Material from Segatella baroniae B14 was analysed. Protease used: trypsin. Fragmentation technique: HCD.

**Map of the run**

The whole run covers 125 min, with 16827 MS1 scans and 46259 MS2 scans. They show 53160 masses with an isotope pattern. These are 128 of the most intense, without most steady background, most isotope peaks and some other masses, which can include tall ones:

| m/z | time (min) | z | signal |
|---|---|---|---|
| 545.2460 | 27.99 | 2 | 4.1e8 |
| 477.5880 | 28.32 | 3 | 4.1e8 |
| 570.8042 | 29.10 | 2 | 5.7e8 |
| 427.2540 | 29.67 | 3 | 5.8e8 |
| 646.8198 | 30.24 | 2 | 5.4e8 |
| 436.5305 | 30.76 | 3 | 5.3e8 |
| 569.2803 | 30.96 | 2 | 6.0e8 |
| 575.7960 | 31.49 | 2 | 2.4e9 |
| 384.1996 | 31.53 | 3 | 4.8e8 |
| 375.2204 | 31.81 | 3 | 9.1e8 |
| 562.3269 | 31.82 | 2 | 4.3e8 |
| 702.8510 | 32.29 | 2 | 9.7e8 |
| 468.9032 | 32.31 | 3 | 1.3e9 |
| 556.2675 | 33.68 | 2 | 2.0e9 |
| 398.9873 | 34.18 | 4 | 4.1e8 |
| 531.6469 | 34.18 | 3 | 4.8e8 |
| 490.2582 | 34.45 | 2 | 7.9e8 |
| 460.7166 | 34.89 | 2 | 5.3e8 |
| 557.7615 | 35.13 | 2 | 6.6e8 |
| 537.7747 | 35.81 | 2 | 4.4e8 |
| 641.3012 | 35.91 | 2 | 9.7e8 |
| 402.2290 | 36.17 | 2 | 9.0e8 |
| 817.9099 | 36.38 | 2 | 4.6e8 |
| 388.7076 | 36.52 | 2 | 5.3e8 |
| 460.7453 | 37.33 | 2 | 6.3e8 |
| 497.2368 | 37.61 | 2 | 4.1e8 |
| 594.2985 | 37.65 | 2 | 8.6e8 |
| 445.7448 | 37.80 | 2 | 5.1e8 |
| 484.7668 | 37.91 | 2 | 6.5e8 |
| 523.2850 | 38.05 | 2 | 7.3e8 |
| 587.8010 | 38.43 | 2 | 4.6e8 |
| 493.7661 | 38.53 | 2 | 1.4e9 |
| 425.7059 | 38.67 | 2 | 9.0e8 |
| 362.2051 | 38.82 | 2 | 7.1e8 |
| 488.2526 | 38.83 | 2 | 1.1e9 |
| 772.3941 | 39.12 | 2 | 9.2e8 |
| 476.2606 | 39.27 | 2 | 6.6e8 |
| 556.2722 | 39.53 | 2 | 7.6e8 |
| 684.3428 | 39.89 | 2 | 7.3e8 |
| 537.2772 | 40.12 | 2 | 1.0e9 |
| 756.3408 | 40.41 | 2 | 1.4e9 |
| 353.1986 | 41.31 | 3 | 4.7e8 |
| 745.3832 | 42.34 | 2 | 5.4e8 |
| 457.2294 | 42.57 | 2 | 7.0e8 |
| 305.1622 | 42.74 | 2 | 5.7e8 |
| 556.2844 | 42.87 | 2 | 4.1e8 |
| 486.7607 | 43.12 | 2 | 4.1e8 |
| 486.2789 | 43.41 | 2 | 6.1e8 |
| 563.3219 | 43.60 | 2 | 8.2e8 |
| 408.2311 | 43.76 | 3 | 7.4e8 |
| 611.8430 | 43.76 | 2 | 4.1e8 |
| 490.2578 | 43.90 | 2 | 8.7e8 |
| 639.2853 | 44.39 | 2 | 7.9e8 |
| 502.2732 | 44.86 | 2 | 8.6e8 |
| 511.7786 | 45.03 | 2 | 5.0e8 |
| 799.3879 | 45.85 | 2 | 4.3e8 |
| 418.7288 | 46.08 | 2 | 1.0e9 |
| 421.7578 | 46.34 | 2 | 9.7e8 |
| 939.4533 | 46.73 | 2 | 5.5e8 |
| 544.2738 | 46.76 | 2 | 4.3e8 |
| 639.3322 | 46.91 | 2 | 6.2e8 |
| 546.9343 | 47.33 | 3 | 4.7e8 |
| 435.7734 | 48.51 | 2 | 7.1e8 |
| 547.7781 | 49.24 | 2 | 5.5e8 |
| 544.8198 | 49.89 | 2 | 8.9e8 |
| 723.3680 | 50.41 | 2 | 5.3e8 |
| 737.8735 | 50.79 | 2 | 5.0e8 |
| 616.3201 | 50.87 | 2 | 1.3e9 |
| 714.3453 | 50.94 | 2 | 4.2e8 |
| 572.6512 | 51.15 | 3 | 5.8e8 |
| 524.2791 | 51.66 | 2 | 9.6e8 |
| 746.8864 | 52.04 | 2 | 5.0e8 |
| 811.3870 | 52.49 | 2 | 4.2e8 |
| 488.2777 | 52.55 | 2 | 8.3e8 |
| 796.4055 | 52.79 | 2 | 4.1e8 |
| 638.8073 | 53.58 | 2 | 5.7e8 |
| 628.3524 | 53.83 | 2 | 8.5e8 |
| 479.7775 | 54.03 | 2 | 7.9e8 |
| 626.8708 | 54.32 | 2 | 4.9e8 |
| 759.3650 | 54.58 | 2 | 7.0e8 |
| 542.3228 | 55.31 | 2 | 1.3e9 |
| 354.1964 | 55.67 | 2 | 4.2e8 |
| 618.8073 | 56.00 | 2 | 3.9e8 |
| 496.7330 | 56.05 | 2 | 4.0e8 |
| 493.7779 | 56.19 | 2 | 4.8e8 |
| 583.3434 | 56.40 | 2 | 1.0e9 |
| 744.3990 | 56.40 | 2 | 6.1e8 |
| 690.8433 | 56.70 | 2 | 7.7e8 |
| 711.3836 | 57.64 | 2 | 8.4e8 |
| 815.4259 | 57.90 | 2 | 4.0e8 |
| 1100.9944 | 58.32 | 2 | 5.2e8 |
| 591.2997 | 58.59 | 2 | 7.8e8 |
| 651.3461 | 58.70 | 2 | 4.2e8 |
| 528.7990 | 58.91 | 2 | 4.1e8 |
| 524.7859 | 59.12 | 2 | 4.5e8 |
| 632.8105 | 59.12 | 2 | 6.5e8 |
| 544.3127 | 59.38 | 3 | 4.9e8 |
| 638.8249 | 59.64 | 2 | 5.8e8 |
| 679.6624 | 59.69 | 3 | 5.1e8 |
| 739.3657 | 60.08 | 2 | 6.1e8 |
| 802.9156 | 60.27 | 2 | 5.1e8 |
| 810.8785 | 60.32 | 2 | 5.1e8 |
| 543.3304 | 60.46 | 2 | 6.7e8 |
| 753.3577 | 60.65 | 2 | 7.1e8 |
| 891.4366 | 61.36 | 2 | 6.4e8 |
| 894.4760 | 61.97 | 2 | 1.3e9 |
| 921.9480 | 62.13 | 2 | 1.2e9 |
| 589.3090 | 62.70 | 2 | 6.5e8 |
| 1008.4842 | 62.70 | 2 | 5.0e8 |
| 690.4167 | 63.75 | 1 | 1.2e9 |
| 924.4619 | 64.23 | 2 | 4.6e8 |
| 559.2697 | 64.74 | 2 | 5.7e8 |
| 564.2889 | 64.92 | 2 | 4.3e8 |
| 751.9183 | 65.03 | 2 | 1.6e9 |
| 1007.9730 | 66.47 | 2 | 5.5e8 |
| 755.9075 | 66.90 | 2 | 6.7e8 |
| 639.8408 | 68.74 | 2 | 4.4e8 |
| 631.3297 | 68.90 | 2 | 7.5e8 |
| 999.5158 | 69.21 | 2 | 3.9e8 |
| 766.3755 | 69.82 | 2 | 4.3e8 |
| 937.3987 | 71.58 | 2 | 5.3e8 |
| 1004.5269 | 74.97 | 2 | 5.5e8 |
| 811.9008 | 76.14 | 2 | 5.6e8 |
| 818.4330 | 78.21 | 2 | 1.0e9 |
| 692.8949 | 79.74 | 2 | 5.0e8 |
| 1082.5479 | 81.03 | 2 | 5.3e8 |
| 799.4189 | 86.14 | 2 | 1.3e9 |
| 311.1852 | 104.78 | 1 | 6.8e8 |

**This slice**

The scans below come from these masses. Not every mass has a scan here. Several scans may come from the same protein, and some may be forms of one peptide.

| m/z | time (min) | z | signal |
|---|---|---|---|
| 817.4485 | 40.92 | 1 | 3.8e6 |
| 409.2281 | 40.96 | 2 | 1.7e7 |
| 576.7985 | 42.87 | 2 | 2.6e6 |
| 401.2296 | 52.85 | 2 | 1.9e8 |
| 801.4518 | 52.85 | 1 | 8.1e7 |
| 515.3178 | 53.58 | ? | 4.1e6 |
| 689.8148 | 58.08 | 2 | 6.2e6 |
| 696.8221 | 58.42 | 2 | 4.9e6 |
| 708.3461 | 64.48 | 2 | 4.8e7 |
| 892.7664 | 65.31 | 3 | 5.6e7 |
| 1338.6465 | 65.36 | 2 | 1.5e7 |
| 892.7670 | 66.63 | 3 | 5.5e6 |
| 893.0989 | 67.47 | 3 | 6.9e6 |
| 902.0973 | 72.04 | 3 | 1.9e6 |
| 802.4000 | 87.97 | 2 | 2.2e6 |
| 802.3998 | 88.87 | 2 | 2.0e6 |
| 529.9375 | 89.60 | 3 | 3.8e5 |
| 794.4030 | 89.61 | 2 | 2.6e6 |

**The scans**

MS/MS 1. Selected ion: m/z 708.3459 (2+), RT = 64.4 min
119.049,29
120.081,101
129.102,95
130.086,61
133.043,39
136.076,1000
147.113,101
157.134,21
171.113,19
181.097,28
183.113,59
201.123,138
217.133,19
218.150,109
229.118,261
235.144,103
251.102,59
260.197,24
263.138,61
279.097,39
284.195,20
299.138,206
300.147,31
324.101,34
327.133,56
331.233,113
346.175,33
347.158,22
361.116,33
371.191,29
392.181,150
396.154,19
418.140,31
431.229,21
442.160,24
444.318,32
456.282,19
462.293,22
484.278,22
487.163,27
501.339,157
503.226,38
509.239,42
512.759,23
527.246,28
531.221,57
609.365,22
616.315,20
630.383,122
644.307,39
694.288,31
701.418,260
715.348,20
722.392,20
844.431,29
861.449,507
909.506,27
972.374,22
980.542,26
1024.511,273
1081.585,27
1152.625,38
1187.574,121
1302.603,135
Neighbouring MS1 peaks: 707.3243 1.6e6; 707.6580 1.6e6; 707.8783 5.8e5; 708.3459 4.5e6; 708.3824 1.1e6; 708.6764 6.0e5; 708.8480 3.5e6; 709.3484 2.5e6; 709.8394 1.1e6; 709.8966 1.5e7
Peak identities: 136.076 is imm Y | 861.449 is y8 | 1024.511 is y9 | 229.118 is b2 | 701.418 is y7 | 299.138 is internal YY-CO | 501.339 is y5 | 392.181 is b3 | 201.123 is a2 | 1302.603 is y11 | 630.383 is y6 | 1187.574 is y10 | 331.233 is y3 | 218.150 is y2 | 147.113 is y1 | 129.102 is y1-H2O | 130.086 is y1-NH3 | 251.102 is internal DY-CO | 327.133 is internal YY | 133.043 is imm C(cam) | 279.097 is internal DY | 324.101 is internal YC[Carbamidomethyl] | 361.116 is internal C[Carbamidomethyl]AE | 444.318 is y4 | 418.140 is internal C[Carbamidomethyl]AEG | 371.191 is internal AEGL | 487.163 is internal YYC[Carbamidomethyl] | 442.160 is internal DYY | 512.759 is y9(2+) | 972.374 is b8 | 431.229 is y8(2+) | 284.195 is internal GLL | 171.113 is internal GL
Proposed peptides:
1. IDYYC[Carbamidomethyl]AEGLLAK: very strong
Further peaks fit a co-eluting peptide: VYATASNVFTITK (2+), giving 263.138 is b2 | 462.293 is y4 | 909.506 is y8 | 980.542 is y9 | 1081.585 is y10 | 1152.625 is y11

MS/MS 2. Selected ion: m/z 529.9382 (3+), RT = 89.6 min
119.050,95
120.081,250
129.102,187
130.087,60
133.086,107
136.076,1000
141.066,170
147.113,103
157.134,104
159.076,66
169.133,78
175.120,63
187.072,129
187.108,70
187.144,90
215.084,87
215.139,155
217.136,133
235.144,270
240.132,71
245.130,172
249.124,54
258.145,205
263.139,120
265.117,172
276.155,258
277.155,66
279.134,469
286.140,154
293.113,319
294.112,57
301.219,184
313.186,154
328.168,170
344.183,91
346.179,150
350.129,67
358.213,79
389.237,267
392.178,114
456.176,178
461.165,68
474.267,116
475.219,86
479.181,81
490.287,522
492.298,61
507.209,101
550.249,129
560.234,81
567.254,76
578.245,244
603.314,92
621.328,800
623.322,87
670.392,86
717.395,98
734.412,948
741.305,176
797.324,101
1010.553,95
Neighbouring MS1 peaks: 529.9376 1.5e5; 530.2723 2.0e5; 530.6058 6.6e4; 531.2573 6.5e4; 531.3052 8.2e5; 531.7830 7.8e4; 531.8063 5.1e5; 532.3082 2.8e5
Peak identities: 136.076 is imm Y | 734.412 is y6 | 621.328 is y5 | 490.287 is y4 | 293.113 is internal YE | 235.144 is internal VY-CO | 389.237 is y3 | 276.155 is y2 | 578.245 is b5 | 258.145 is a3 | 129.102 is y1-H2O | 456.176 is internal YEY | 741.305 is b6 | 265.117 is internal YE-CO | 245.130 is internal IM | 328.168 is internal IMT-H2O | 215.139 is internal TL | 286.140 is b3 | 346.179 is internal IMT | 217.136 is internal IM-CO | 187.072 is b2 | 550.249 is a5 | 263.139 is internal VY | 147.113 is y1 | 507.209 is internal DVYE | 1010.553 is y8 | 603.314 is y5-H2O | 344.183 is internal TLE | 187.144 is internal TL-CO | 475.219 is internal MTLE | 560.234 is b5-H2O | 358.213 is internal IIM | 159.076 is a2 | 277.155 is internal YI | 130.087 is y1-NH3
Proposed peptides:
1. ADVYEYIIMTLEK: very strong

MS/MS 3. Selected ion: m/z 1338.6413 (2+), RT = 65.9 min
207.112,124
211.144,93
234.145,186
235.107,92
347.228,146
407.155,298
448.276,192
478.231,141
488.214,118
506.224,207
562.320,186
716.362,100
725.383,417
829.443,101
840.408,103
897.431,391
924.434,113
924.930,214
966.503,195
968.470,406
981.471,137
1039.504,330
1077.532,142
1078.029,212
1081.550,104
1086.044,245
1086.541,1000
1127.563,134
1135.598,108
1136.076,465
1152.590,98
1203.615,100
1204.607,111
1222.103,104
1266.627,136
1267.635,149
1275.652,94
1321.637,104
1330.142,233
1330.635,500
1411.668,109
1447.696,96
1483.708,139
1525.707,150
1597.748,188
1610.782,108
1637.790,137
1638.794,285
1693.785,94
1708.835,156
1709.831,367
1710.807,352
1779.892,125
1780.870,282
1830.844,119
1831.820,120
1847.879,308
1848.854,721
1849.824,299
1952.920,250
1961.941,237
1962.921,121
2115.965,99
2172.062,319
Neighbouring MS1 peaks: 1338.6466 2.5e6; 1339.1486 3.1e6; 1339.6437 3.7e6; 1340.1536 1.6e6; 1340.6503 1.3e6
Peak identities: 1330.635 is p-NH3(2+) isotope | 725.383 is y6 | 968.470 is y9 | 897.431 is y8 | 1710.807 is y16 | 1039.504 is y10 | 407.155 is b4 | 1086.044 is y20(2+) | 1330.142 is p-NH3(2+) | 924.930 is y17(2+) isotope | 1078.029 is y20-NH3(2+) isotope | 506.224 is b5 | 966.503 is b9 | 448.276 is y4 | 234.145 is y2 | 562.320 is y5 | 1708.835 is b16 | 1267.635 is y12 isotope | 347.228 is y3 | 1077.532 is y20-NH3(2+) | 478.231 is a5 | 1637.790 is b15 | 1266.627 is y12 | 207.112 is a2 | 1830.844 is y17-NH3 | 488.214 is b5-H2O | 924.434 is y17(2+) | 840.408 is y7 | 829.443 is b8 | 716.362 is b7 | 1152.590 is y11 | 211.144 is internal PI | 235.107 is b2
Proposed peptides:
1. SFGDVPIIHNNSENLAAGDYNTLSK: very strong

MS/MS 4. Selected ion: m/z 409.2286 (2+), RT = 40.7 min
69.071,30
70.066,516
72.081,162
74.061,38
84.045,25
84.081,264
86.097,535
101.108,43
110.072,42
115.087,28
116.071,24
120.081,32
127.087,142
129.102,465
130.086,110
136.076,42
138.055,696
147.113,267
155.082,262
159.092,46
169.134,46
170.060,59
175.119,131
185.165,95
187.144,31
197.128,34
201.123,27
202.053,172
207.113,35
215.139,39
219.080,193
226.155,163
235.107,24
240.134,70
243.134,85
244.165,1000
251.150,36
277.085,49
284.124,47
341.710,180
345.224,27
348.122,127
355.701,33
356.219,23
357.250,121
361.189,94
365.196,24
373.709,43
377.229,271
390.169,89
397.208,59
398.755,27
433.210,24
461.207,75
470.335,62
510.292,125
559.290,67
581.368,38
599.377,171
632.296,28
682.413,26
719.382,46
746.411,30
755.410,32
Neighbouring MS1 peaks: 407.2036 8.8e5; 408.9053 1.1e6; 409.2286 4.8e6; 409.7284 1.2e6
Peak identities: 244.165 is y2 | 86.097 is imm L/I | 70.066 is imm P | 129.102 is y1-H2O | 377.229 is p-CH4SO(2+) | 147.113 is y1 | 84.081 is imm K-NH3 | 155.082 is b2-CH4SO | 219.080 is b2 | 341.710 is y6-CH4SO(2+) | 599.377 is y5 | 226.155 is y2-H2O | 348.122 is b3 | 510.292 is b5-CH4SO | 357.250 is y3 | 130.086 is y1-NH3 | 390.169 is internal M[Oxidation]EL | 243.134 is internal EL | 461.207 is b4 | 470.335 is y4 | 397.208 is b4-CH4SO | 277.085 is internal M[Oxidation]E | 284.124 is b3-CH4SO | 373.709 is y6(2+) | 101.108 is imm K | 215.139 is internal EL-CO | 581.368 is y5-H2O | 746.411 is y6 | 682.413 is y6-CH4SO | 84.045 is imm E-H2O | 365.196 is y6-NH3(2+) | 433.210 is a4 | 356.219 is internal ELL
Proposed peptides:
1. AM[Oxidation]ELLPK: very strong

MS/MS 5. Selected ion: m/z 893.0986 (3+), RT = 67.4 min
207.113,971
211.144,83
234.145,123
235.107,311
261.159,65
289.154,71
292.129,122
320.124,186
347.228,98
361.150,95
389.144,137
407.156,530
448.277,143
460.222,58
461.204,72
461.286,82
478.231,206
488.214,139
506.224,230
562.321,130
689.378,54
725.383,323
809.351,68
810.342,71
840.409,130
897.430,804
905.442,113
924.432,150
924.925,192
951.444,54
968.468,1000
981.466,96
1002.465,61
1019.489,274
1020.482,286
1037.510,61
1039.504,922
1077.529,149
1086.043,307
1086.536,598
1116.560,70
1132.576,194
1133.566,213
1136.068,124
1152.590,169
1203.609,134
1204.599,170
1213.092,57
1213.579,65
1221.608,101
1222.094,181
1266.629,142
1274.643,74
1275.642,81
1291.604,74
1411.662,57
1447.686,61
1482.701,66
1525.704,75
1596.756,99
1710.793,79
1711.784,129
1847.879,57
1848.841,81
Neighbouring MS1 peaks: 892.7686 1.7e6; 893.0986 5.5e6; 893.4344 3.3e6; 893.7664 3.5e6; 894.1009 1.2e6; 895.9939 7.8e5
Relative to scan 3, the neutral mass is about 1.01 Da heavier. Shared peaks include scan 3's y5, y6, y7, y8, y9, y10, y11 and y12. Moved by the same mass, divided by the ion's charge: that scan's y16 to 1711.784, y17(2+) to 924.925, y20(2+) to 1086.536.
Peak identities: 968.468 is y9 | 207.113 is a2 | 1039.504 is y10 | 897.430 is y8 | 1086.536 is y20(2+) | 407.156 is b4 | 725.383 is y6 | 235.107 is b2 | 506.224 is b5 | 478.231 is a5 | 924.925 is y17(2+) | 320.124 is internal FGD | 1222.094 is y23(2+) | 1152.590 is y11 | 1077.529 is y20-H2O(2+) | 448.277 is y4 | 1266.629 is y12 | 488.214 is b5-H2O | 389.144 is b4-H2O | 562.321 is y5 | 840.409 is y7 | 1711.784 is y16 | 1136.068 is y21(2+) | 234.145 is y2 | 292.129 is b3 | 1596.756 is y15 | 347.228 is y3 | 981.466 is y18(2+) | 211.144 is internal PI | 461.286 is internal PIIH | 1848.841 is y17 | 1525.704 is b14 | 1482.701 is y14 | 1213.579 is b23-H2O(2+) | 1213.092 is y23-H2O(2+) | 1411.662 is b13 | 951.444 is y9-NH3
Proposed peptides:
1. SFGDVPIIHN[Deamidated]NSENLAAGDYNTLSK: moderate
2. SFGDVPIIHNN[Deamidated]SENLAAGDYNTLSK: very weak

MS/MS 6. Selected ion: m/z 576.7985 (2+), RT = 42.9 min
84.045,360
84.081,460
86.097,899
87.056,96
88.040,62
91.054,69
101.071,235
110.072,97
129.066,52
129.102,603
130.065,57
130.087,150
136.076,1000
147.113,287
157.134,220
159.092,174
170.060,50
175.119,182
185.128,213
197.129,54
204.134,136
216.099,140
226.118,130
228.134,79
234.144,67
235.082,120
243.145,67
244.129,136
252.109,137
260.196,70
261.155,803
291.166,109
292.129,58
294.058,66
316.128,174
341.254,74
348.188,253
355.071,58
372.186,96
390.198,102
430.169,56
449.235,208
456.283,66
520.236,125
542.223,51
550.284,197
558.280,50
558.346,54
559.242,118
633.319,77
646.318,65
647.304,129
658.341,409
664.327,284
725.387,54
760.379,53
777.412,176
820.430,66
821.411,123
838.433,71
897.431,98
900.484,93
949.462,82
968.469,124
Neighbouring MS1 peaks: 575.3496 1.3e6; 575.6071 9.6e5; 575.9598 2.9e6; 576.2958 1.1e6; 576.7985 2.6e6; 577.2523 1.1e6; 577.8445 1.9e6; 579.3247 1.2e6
Relative to scan 3, the neutral mass is about 1523.69 Da lighter. Recurring here: that scan's y2, y6, y8 and y9.
Peak identities: 136.076 is imm Y | 86.097 is imm L/I | 129.102 is y1-H2O | 84.081 is imm K-NH3 | 147.113 is y1 | 157.134 is a2 | 185.128 is b2 | 130.087 is y1-NH3 | 968.469 is y9 | 897.431 is y8 | 87.056 is imm N | 234.144 is y2 | 88.040 is imm D | 725.387 is y6
Proposed peptides:
1. LAAGDYNTLSK: moderate

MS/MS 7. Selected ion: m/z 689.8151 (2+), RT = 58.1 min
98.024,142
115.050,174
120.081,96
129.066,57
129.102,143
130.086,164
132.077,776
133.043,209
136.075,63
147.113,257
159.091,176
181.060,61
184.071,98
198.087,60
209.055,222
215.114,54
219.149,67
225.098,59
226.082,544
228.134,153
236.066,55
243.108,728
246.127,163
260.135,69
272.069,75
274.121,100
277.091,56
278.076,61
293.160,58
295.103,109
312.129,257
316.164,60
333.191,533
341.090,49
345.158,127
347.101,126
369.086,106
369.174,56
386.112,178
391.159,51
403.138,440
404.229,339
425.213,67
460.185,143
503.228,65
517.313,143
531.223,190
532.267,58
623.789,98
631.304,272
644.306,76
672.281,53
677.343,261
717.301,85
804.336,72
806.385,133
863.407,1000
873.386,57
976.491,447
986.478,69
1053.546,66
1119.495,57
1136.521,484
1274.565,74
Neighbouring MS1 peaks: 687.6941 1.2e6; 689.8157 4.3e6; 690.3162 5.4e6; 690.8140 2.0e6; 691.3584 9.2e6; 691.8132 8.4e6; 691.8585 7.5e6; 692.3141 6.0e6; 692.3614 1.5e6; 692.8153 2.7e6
Peak identities: 863.407 is y7 | 243.108 is b2 | 226.082 is b2-NH3 | 333.191 is y2 | 1136.521 is y9 | 976.491 is y8 | 403.138 is b3 | 404.229 is y3 | 677.343 is y5 | 147.113 is y1 | 133.043 is imm C(cam) | 386.112 is b3-NH3 | 159.091 is imm W | 130.086 is y1-NH3 | 246.127 is internal C[Carbamidomethyl]L-CO | 129.102 is y1-H2O | 460.185 is internal C[Carbamidomethyl]LGE | 517.313 is y4 | 806.385 is y6 | 345.158 is internal C[Carbamidomethyl]LA | 347.101 is internal GEC[Carbamidomethyl] | 274.121 is internal C[Carbamidomethyl]L | 623.789 is y10-H2O(2+) | 316.164 is y2-NH3 | 225.098 is b2-H2O | 1119.495 is y9-NH3 | 215.114 is a2
Proposed peptides:
1. NQC[Carbamidomethyl]LGEC[Carbamidomethyl]LAWK: very strong

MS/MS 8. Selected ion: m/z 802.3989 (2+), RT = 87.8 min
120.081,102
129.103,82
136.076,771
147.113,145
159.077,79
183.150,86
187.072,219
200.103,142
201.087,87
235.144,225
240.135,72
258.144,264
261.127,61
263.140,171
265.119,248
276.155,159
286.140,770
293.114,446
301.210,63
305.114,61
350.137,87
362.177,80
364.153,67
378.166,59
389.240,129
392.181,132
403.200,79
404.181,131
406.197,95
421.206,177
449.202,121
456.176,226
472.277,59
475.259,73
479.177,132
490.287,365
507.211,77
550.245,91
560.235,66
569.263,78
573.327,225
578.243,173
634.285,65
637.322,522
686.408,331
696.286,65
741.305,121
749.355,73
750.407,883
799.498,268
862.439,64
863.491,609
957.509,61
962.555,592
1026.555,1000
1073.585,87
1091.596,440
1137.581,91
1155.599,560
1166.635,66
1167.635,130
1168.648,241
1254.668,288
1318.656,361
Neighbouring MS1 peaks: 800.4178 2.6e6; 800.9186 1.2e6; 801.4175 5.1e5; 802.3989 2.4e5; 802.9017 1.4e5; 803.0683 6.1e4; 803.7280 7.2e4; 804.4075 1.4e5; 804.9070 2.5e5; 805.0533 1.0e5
Compared with scan 2, this peptide measures about 15.99 Da heavier. Shared peaks include scan 2's b2, b3, b5, b6, y1, y2, y3 and y4. Moved by the same mass: scan 2's y5 to 637.322, y6 to 750.407, y8 to 1026.555.
Peak identities: 1026.555 is y8 | 750.407 is y6 | 136.076 is imm Y | 286.140 is b3 | 863.491 is y7 | 962.555 is y8-CH4SO | 1155.599 is y9 | 637.322 is y5 | 293.114 is internal YE | 1091.596 is y9-CH4SO | 490.287 is y4 | 1318.656 is y10 | 686.408 is y6-CH4SO | 1254.668 is y10-CH4SO | 799.498 is y7-CH4SO | 258.144 is a3 | 265.119 is internal YE-CO | 456.176 is internal YEY | 235.144 is internal VY-CO | 573.327 is y5-CH4SO | 187.072 is b2 | 421.206 is a4 | 578.243 is b5 | 263.140 is internal VY | 276.155 is y2 | 147.113 is y1 | 392.181 is internal VYE | 389.240 is y3 | 449.202 is b4 | 741.305 is b6 | 406.197 is internal EYI | 1137.581 is y9-H2O | 129.103 is y1-H2O | 362.177 is internal IM[Oxidation]T | 159.077 is a2 | 569.263 is internal YEYI | 507.211 is internal DVYE | 475.259 is internal IIM[Oxidation]T | 560.235 is b5-H2O | 261.127 is internal IM[Oxidation] | 472.277 is y4-H2O | 378.166 is internal DVY
Proposed peptides:
1. ADVYEYIIM[Oxidation]TLEK: very strong

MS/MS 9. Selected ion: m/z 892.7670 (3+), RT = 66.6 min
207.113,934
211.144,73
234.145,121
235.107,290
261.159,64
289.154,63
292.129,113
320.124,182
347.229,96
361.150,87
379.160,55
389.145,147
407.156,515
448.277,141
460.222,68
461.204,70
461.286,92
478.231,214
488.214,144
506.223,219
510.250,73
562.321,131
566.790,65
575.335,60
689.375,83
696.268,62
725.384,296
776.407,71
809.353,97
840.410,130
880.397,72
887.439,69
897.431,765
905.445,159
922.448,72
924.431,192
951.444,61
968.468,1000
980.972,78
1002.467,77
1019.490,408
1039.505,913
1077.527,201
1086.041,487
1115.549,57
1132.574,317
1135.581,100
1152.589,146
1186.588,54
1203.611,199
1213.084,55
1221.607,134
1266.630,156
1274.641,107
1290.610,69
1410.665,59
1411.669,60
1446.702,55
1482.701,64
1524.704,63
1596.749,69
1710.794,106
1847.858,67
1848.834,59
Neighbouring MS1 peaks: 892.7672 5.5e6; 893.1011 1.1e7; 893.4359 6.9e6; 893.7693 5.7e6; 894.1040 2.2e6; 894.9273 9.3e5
The same neutral mass as scan 3, at another charge. Recurring here: that scan's y8, y9, y10, y11, y12, y16, y17(2+) and y20(2+).
Peak identities: 968.468 is y9 | 207.113 is a2 | 1039.505 is y10 | 897.431 is y8 | 407.156 is b4 | 1086.041 is y20(2+) | 725.384 is y6 | 235.107 is b2 | 506.223 is b5 | 478.231 is a5 | 1077.527 is y20-NH3(2+) | 924.431 is y17(2+) | 320.124 is internal FGD | 1266.630 is y12 | 389.145 is b4-H2O | 1152.589 is y11 | 488.214 is b5-H2O | 448.277 is y4 | 1221.607 is y23(2+) | 562.321 is y5 | 840.410 is y7 | 234.145 is y2 | 292.129 is b3 | 1710.794 is y16 | 1135.581 is y21(2+) | 347.229 is y3 | 461.286 is internal PIIH | 689.375 is internal PIIHNN | 980.972 is y18(2+) | 211.144 is internal PI | 880.397 is y8-NH3 | 1596.749 is y15 | 1847.858 is y17 | 1482.701 is y14 | 1524.704 is b14 | 951.444 is y9-NH3 | 1411.669 is b13 isotope | 1410.665 is b13 | 379.160 is a4 | 1213.084 is b23-H2O(2+)
Proposed peptides:
1. SFGDVPIIHNNSENLAAGDYNTLSK: very strong

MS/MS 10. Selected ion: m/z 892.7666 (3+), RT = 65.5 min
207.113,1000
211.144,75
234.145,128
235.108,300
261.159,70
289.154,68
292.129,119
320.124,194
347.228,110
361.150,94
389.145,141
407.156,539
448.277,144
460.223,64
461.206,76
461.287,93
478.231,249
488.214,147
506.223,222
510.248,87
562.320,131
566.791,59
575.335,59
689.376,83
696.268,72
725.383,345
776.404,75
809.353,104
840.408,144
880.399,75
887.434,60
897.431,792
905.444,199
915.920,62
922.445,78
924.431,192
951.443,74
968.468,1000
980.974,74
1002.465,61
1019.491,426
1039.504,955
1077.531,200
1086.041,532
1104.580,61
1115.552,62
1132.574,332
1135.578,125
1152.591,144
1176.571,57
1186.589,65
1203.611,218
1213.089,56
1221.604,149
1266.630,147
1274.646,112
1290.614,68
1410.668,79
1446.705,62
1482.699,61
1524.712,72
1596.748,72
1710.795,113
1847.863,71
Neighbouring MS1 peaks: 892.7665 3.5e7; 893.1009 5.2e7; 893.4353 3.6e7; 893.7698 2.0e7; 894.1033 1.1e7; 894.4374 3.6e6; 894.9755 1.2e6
The same precursor as scan 9. The peaks in common include scan 9's y15, y16, y17, y17(2+), y18(2+), y20(2+), y21(2+) and y23(2+).
Peak identities: 207.113 is a2 | 968.468 is y9 | 1039.504 is y10 | 897.431 is y8 | 407.156 is b4 | 1086.041 is y20(2+) | 725.383 is y6 | 235.108 is b2 | 478.231 is a5 | 506.223 is b5 | 1077.531 is y20-NH3(2+) | 320.124 is internal FGD | 924.431 is y17(2+) | 1221.604 is y23(2+) | 1266.630 is y12 | 488.214 is b5-H2O | 448.277 is y4 | 1152.591 is y11 | 840.408 is y7 | 389.145 is b4-H2O | 562.320 is y5 | 234.145 is y2 | 1135.578 is y21(2+) | 292.129 is b3 | 1710.795 is y16 | 347.228 is y3 | 461.287 is internal PIIH | 689.376 is internal PIIHNN | 1410.668 is b13 | 880.399 is y8-NH3 | 211.144 is internal PI | 980.974 is y18(2+) | 951.443 is y9-NH3 | 1524.712 is b14 | 1596.748 is y15 | 1847.863 is y17 | 915.920 is y17-NH3(2+) | 1482.699 is y14 | 1176.571 is b11-H2O
Proposed peptides:
1. SFGDVPIIHNNSENLAAGDYNTLSK: very strong

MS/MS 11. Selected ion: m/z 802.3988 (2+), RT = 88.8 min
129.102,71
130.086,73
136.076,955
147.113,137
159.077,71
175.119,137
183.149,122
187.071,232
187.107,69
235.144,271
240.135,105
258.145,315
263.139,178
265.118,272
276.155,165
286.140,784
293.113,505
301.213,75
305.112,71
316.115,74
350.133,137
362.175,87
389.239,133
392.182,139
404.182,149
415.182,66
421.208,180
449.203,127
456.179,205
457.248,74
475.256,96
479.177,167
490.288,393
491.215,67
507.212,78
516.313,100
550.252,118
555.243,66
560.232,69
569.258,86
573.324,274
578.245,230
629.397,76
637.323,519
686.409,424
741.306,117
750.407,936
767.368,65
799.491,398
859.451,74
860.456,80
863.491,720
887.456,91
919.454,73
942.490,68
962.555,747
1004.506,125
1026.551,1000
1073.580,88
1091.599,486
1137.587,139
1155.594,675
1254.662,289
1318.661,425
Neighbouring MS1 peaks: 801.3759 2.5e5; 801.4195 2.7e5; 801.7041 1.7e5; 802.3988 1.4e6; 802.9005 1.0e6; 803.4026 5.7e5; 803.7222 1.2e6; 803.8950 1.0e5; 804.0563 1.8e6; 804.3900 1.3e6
Same precursor as scan 8. The peaks in common include scan 8's y3, y4, y5, y6, y7, y8, y9 and y10.
Peak identities: 1026.551 is y8 | 136.076 is imm Y | 750.407 is y6 | 286.140 is b3 | 962.555 is y8-CH4SO | 863.491 is y7 | 1155.594 is y9 | 637.323 is y5 | 293.113 is internal YE | 1091.599 is y9-CH4SO | 1318.661 is y10 | 686.409 is y6-CH4SO | 799.491 is y7-CH4SO | 490.288 is y4 | 258.145 is a3 | 1254.662 is y10-CH4SO | 573.324 is y5-CH4SO | 265.118 is internal YE-CO | 235.144 is internal VY-CO | 187.071 is b2 | 578.245 is b5 | 456.179 is internal YEY | 421.208 is a4 | 263.139 is internal VY | 276.155 is y2 | 392.182 is internal VYE | 1137.587 is y9-H2O | 147.113 is y1 | 389.239 is y3 | 449.203 is b4 | 550.252 is a5 | 741.306 is b6 | 475.256 is internal IIM[Oxidation]T | 362.175 is internal IM[Oxidation]T | 569.258 is internal YEYI | 507.212 is internal DVYE | 130.086 is y1-NH3 | 159.077 is a2 | 129.102 is y1-H2O | 560.232 is b5-H2O | 491.215 is internal M[Oxidation]TLE | 555.243 is internal VYEY
Proposed peptides:
1. ADVYEYIIM[Oxidation]TLEK: very strong

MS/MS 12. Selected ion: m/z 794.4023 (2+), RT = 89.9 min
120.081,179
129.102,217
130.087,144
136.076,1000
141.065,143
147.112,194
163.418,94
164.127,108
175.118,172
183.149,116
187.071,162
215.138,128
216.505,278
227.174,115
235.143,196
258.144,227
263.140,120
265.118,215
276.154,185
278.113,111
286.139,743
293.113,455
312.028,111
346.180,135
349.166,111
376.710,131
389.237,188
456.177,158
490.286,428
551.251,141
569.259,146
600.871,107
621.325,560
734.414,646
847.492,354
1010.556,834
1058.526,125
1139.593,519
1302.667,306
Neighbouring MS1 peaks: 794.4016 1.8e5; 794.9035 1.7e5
The same neutral mass as scan 2, at another charge and at about the same time. Recurring here: that scan's b3, y1, y2, y3, y4, y5, y6 and y8.
Peak identities: 136.076 is imm Y | 1010.556 is y8 | 286.139 is b3 | 734.414 is y6 | 621.325 is y5 | 1139.593 is y9 | 293.113 is internal YE | 490.286 is y4 | 847.492 is y7 | 1302.667 is y10 | 258.144 is a3 | 129.102 is y1-H2O | 265.118 is internal YE-CO | 235.143 is internal VY-CO | 147.112 is y1 | 389.237 is y3 | 276.154 is y2 | 187.071 is b2 | 456.177 is internal YEY | 569.259 is internal YEYI | 130.087 is y1-NH3 | 346.180 is internal IMT | 215.138 is internal TL | 263.140 is internal VY | 227.174 is internal II
Proposed peptides:
1. ADVYEYIIMTLEK: very strong

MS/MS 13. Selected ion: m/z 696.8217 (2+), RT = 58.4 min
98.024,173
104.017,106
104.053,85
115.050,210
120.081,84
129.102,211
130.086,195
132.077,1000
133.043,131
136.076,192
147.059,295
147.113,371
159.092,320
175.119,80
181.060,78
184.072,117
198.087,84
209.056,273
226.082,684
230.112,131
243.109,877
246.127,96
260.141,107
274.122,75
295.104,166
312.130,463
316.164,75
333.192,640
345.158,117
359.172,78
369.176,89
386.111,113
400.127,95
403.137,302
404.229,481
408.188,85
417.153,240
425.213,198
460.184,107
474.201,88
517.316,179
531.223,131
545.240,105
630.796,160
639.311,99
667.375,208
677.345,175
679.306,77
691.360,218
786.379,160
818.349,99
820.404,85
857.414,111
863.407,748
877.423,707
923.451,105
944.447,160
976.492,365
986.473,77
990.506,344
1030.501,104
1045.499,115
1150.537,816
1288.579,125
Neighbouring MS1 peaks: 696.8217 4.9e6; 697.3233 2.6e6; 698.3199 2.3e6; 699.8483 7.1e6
Against scan 7, the neutral mass is about 14.01 Da heavier. Shared peaks include scan 7's b2, b3, y1, y2, y3 and y4. Shifted by that mass: scan 7's y5 to 691.360, y6 to 820.404, y7 to 877.423, y8 to 990.506, y9 to 1150.537.
Peak identities: 243.109 is b2 | 1150.537 is y9 | 877.423 is y7 | 226.082 is b2-NH3 | 333.192 is y2 | 404.229 is y3 | 147.113 is y1 | 990.506 is y8 | 159.092 is imm W | 403.137 is b3 | 691.360 is y5 | 129.102 is y1-H2O | 130.086 is y1-NH3 | 517.316 is y4 | 630.796 is y10-H2O(2+) | 133.043 is imm C(cam) | 386.111 is b3-NH3 | 460.184 is internal C[Carbamidomethyl]LGE | 246.127 is internal C[Carbamidomethyl]L-CO | 474.201 is internal LGEC[Propionamide] | 820.404 is y6 | 359.172 is internal C[Propionamide]LA | 316.164 is y2-NH3 | 274.122 is internal C[Carbamidomethyl]L
Proposed peptides:
1. NQC[Carbamidomethyl]LGEC[Propionamide]LAWK: strong

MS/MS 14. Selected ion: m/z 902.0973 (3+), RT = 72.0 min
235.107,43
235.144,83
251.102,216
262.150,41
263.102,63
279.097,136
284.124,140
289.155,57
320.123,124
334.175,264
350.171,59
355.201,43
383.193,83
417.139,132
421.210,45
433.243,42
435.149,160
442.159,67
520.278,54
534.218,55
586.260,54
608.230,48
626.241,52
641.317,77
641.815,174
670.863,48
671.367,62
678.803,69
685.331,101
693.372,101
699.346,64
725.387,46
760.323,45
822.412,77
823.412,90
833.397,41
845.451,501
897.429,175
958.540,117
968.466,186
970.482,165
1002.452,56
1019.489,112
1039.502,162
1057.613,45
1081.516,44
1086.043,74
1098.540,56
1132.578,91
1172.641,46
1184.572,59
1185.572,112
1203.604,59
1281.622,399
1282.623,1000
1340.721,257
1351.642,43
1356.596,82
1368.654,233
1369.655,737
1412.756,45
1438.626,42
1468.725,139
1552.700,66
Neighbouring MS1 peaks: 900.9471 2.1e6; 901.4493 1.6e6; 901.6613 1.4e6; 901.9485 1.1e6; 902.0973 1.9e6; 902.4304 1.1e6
Peak identities: 968.466 is y9 | 897.429 is y8 | 1039.502 is y10 | 435.149 is b4 | 417.139 is b4-H2O | 320.123 is b3 | 1086.043 is y20(2+) | 1552.700 is b14 | 263.102 is b2 | 1184.572 is y22-NH3(2+) | 534.218 is b5 | 725.387 is y6 | 235.107 is a2 | 833.397 is b15(2+)
Proposed peptides:
1. S[Formyl]FGDVPIIHNNSENLAAGDYNTLSK: very weak
2. [Formyl]-SFGDVPIIHNNSENLAAGDYNTLSK: very weak

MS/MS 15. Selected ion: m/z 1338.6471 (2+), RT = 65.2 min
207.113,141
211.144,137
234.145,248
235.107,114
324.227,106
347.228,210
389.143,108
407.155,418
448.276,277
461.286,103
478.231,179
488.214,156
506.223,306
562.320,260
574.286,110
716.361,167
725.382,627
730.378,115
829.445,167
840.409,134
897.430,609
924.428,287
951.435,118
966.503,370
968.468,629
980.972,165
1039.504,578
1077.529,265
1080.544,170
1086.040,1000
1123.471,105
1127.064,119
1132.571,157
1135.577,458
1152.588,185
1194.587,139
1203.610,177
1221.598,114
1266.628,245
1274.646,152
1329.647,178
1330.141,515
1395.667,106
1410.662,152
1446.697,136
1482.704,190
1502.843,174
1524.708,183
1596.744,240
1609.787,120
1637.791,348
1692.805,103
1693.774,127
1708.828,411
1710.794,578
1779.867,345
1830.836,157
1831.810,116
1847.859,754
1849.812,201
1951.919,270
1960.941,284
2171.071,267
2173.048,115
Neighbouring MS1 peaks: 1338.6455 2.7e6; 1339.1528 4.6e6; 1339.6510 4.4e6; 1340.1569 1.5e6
The same neutral mass as scan 9, at another charge. Shared peaks include scan 9's y15, y16, y17, y17(2+), y18(2+), y20(2+), y21(2+) and y23(2+).
Peak identities: 1086.040 is y20(2+) | 1847.859 is y17 | 968.468 is y9 | 725.382 is y6 | 897.430 is y8 | 1039.504 is y10 | 1710.794 is y16 | 1330.141 is p-NH3(2+) | 1135.577 is y21(2+) | 407.155 is b4 | 1708.828 is b16 | 966.503 is b9 | 1637.791 is b15 | 1779.867 is b17 | 506.223 is b5 | 924.428 is y17(2+) | 1960.941 is y18 | 448.276 is y4 | 1951.919 is b19 | 2171.071 is y20 | 1077.529 is y20-NH3(2+) | 562.320 is y5 | 234.145 is y2 | 1266.628 is y12 | 1596.744 is y15 | 347.228 is y3 | 1482.704 is y14 | 1152.588 is y11 | 1524.708 is b14 | 478.231 is a5 | 1329.647 is p-H2O(2+) | 1080.544 is b10 | 716.361 is b7 | 829.445 is b8 | 980.972 is y18(2+) | 1830.836 is y17-NH3 | 488.214 is b5-H2O | 1410.662 is b13 | 207.113 is a2 | 1194.587 is b11 | 211.144 is internal PI | 840.409 is y7 | 1693.774 is y16-NH3 | 1609.787 is a15 | 1127.064 is y21-NH3(2+) | 951.435 is y9-NH3 | 1221.598 is y23(2+) | 235.107 is b2 | 389.143 is b4-H2O | 1395.667 is y13 | 324.227 is internal PII | 461.286 is internal PIIH
Proposed peptides:
1. SFGDVPIIHNNSENLAAGDYNTLSK: very strong

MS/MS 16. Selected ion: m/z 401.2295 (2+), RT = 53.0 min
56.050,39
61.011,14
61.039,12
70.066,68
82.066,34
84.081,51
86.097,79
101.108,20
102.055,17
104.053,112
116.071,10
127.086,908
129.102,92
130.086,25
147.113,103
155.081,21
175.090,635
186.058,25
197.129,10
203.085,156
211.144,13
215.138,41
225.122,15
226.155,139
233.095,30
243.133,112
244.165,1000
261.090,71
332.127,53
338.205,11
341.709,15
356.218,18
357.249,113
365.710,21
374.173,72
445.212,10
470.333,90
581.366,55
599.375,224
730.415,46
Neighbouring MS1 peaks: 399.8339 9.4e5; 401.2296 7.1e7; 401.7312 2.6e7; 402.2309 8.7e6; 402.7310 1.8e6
Relative to scan 4, this peptide measures about 16.00 Da lighter. Shared peaks include scan 4's y1, y2, y3, y4 and y5. Shifted by that mass, divided by the ion's charge: that scan's b2 to 203.085, b3 to 332.127, b4 to 445.212, y6 to 730.415, y6(2+) to 365.710.
Peak identities: 244.165 is y2 | 175.090 is a2 | 599.375 is y5 | 203.085 is b2 | 226.155 is y2-H2O | 357.249 is y3 | 243.133 is internal EL | 104.053 is imm M | 147.113 is y1 | 129.102 is y1-H2O | 470.333 is y4 | 86.097 is imm L/I | 374.173 is internal MEL | 261.090 is internal ME | 70.066 is imm P | 581.366 is y5-H2O | 332.127 is b3 | 84.081 is imm K-NH3 | 730.415 is y6 | 215.138 is internal EL-CO | 233.095 is internal ME-CO | 130.086 is y1-NH3 | 365.710 is y6(2+) | 101.108 is imm K | 356.218 is internal ELL | 102.055 is imm E | 225.122 is internal EL-H2O | 211.144 is internal LP | 338.205 is internal ELL-H2O | 445.212 is b4
Proposed peptides:
1. AMELLPK: very strong

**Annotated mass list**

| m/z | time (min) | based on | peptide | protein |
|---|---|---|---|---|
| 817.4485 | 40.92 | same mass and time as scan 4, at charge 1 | AM[Oxidation]ELLPK | Putative lipoprotein (D8DY15) |
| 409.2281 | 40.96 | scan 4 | AM[Oxidation]ELLPK | Putative lipoprotein (D8DY15) |
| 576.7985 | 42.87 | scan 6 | LAAGDYNTLSK (uncertain) | Putative lipoprotein (D8DY15), if the peptide is right |
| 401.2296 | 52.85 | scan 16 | AMELLPK | Putative lipoprotein (D8DY15) |
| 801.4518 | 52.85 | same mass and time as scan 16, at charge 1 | AMELLPK | Putative lipoprotein (D8DY15) |
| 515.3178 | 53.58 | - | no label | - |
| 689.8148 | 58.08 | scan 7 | NQC[Carbamidomethyl]LGEC[Carbamidomethyl]LAWK | Putative lipoprotein (D8DY15) |
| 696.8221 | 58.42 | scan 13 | NQC[Carbamidomethyl]LGEC[Propionamide]LAWK | Putative lipoprotein (D8DY15) |
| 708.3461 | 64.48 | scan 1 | IDYYC[Carbamidomethyl]AEGLLAK | Putative lipoprotein (D8DY15) |
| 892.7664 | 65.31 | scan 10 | SFGDVPIIHNNSENLAAGDYNTLSK | Putative lipoprotein (D8DY15) |
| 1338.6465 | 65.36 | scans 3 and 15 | SFGDVPIIHNNSENLAAGDYNTLSK | Putative lipoprotein (D8DY15) |
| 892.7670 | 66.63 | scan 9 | SFGDVPIIHNNSENLAAGDYNTLSK | Putative lipoprotein (D8DY15) |
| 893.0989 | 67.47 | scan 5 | SFGDVPIIHN[Deamidated]NSENLAAGDYNTLSK (site uncertain) | Putative lipoprotein (D8DY15) |
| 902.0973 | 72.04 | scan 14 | S[Formyl]FGDVPIIHNNSENLAAGDYNTLSK (only a guess) | Putative lipoprotein (D8DY15), if the peptide is right |
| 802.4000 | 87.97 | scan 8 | ADVYEYIIM[Oxidation]TLEK | Putative lipoprotein (D8DY15) |
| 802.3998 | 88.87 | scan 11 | ADVYEYIIM[Oxidation]TLEK | Putative lipoprotein (D8DY15) |
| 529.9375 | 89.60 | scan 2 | ADVYEYIIMTLEK | Putative lipoprotein (D8DY15) |
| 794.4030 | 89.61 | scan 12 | ADVYEYIIMTLEK | Putative lipoprotein (D8DY15) |

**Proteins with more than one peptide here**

- Scans 1, 2, 3, 4, 5, 7, 8, 9, 10, 11, 12, 13, 15 and 16: 5 peptides of Putative lipoprotein (PBR_0364, D8DY15, Segatella baroniae). These scans cover residues 127-137, 147-171, 175-194 and 202-213 of its 585 residues. Scans 6 and 14 may belong here too.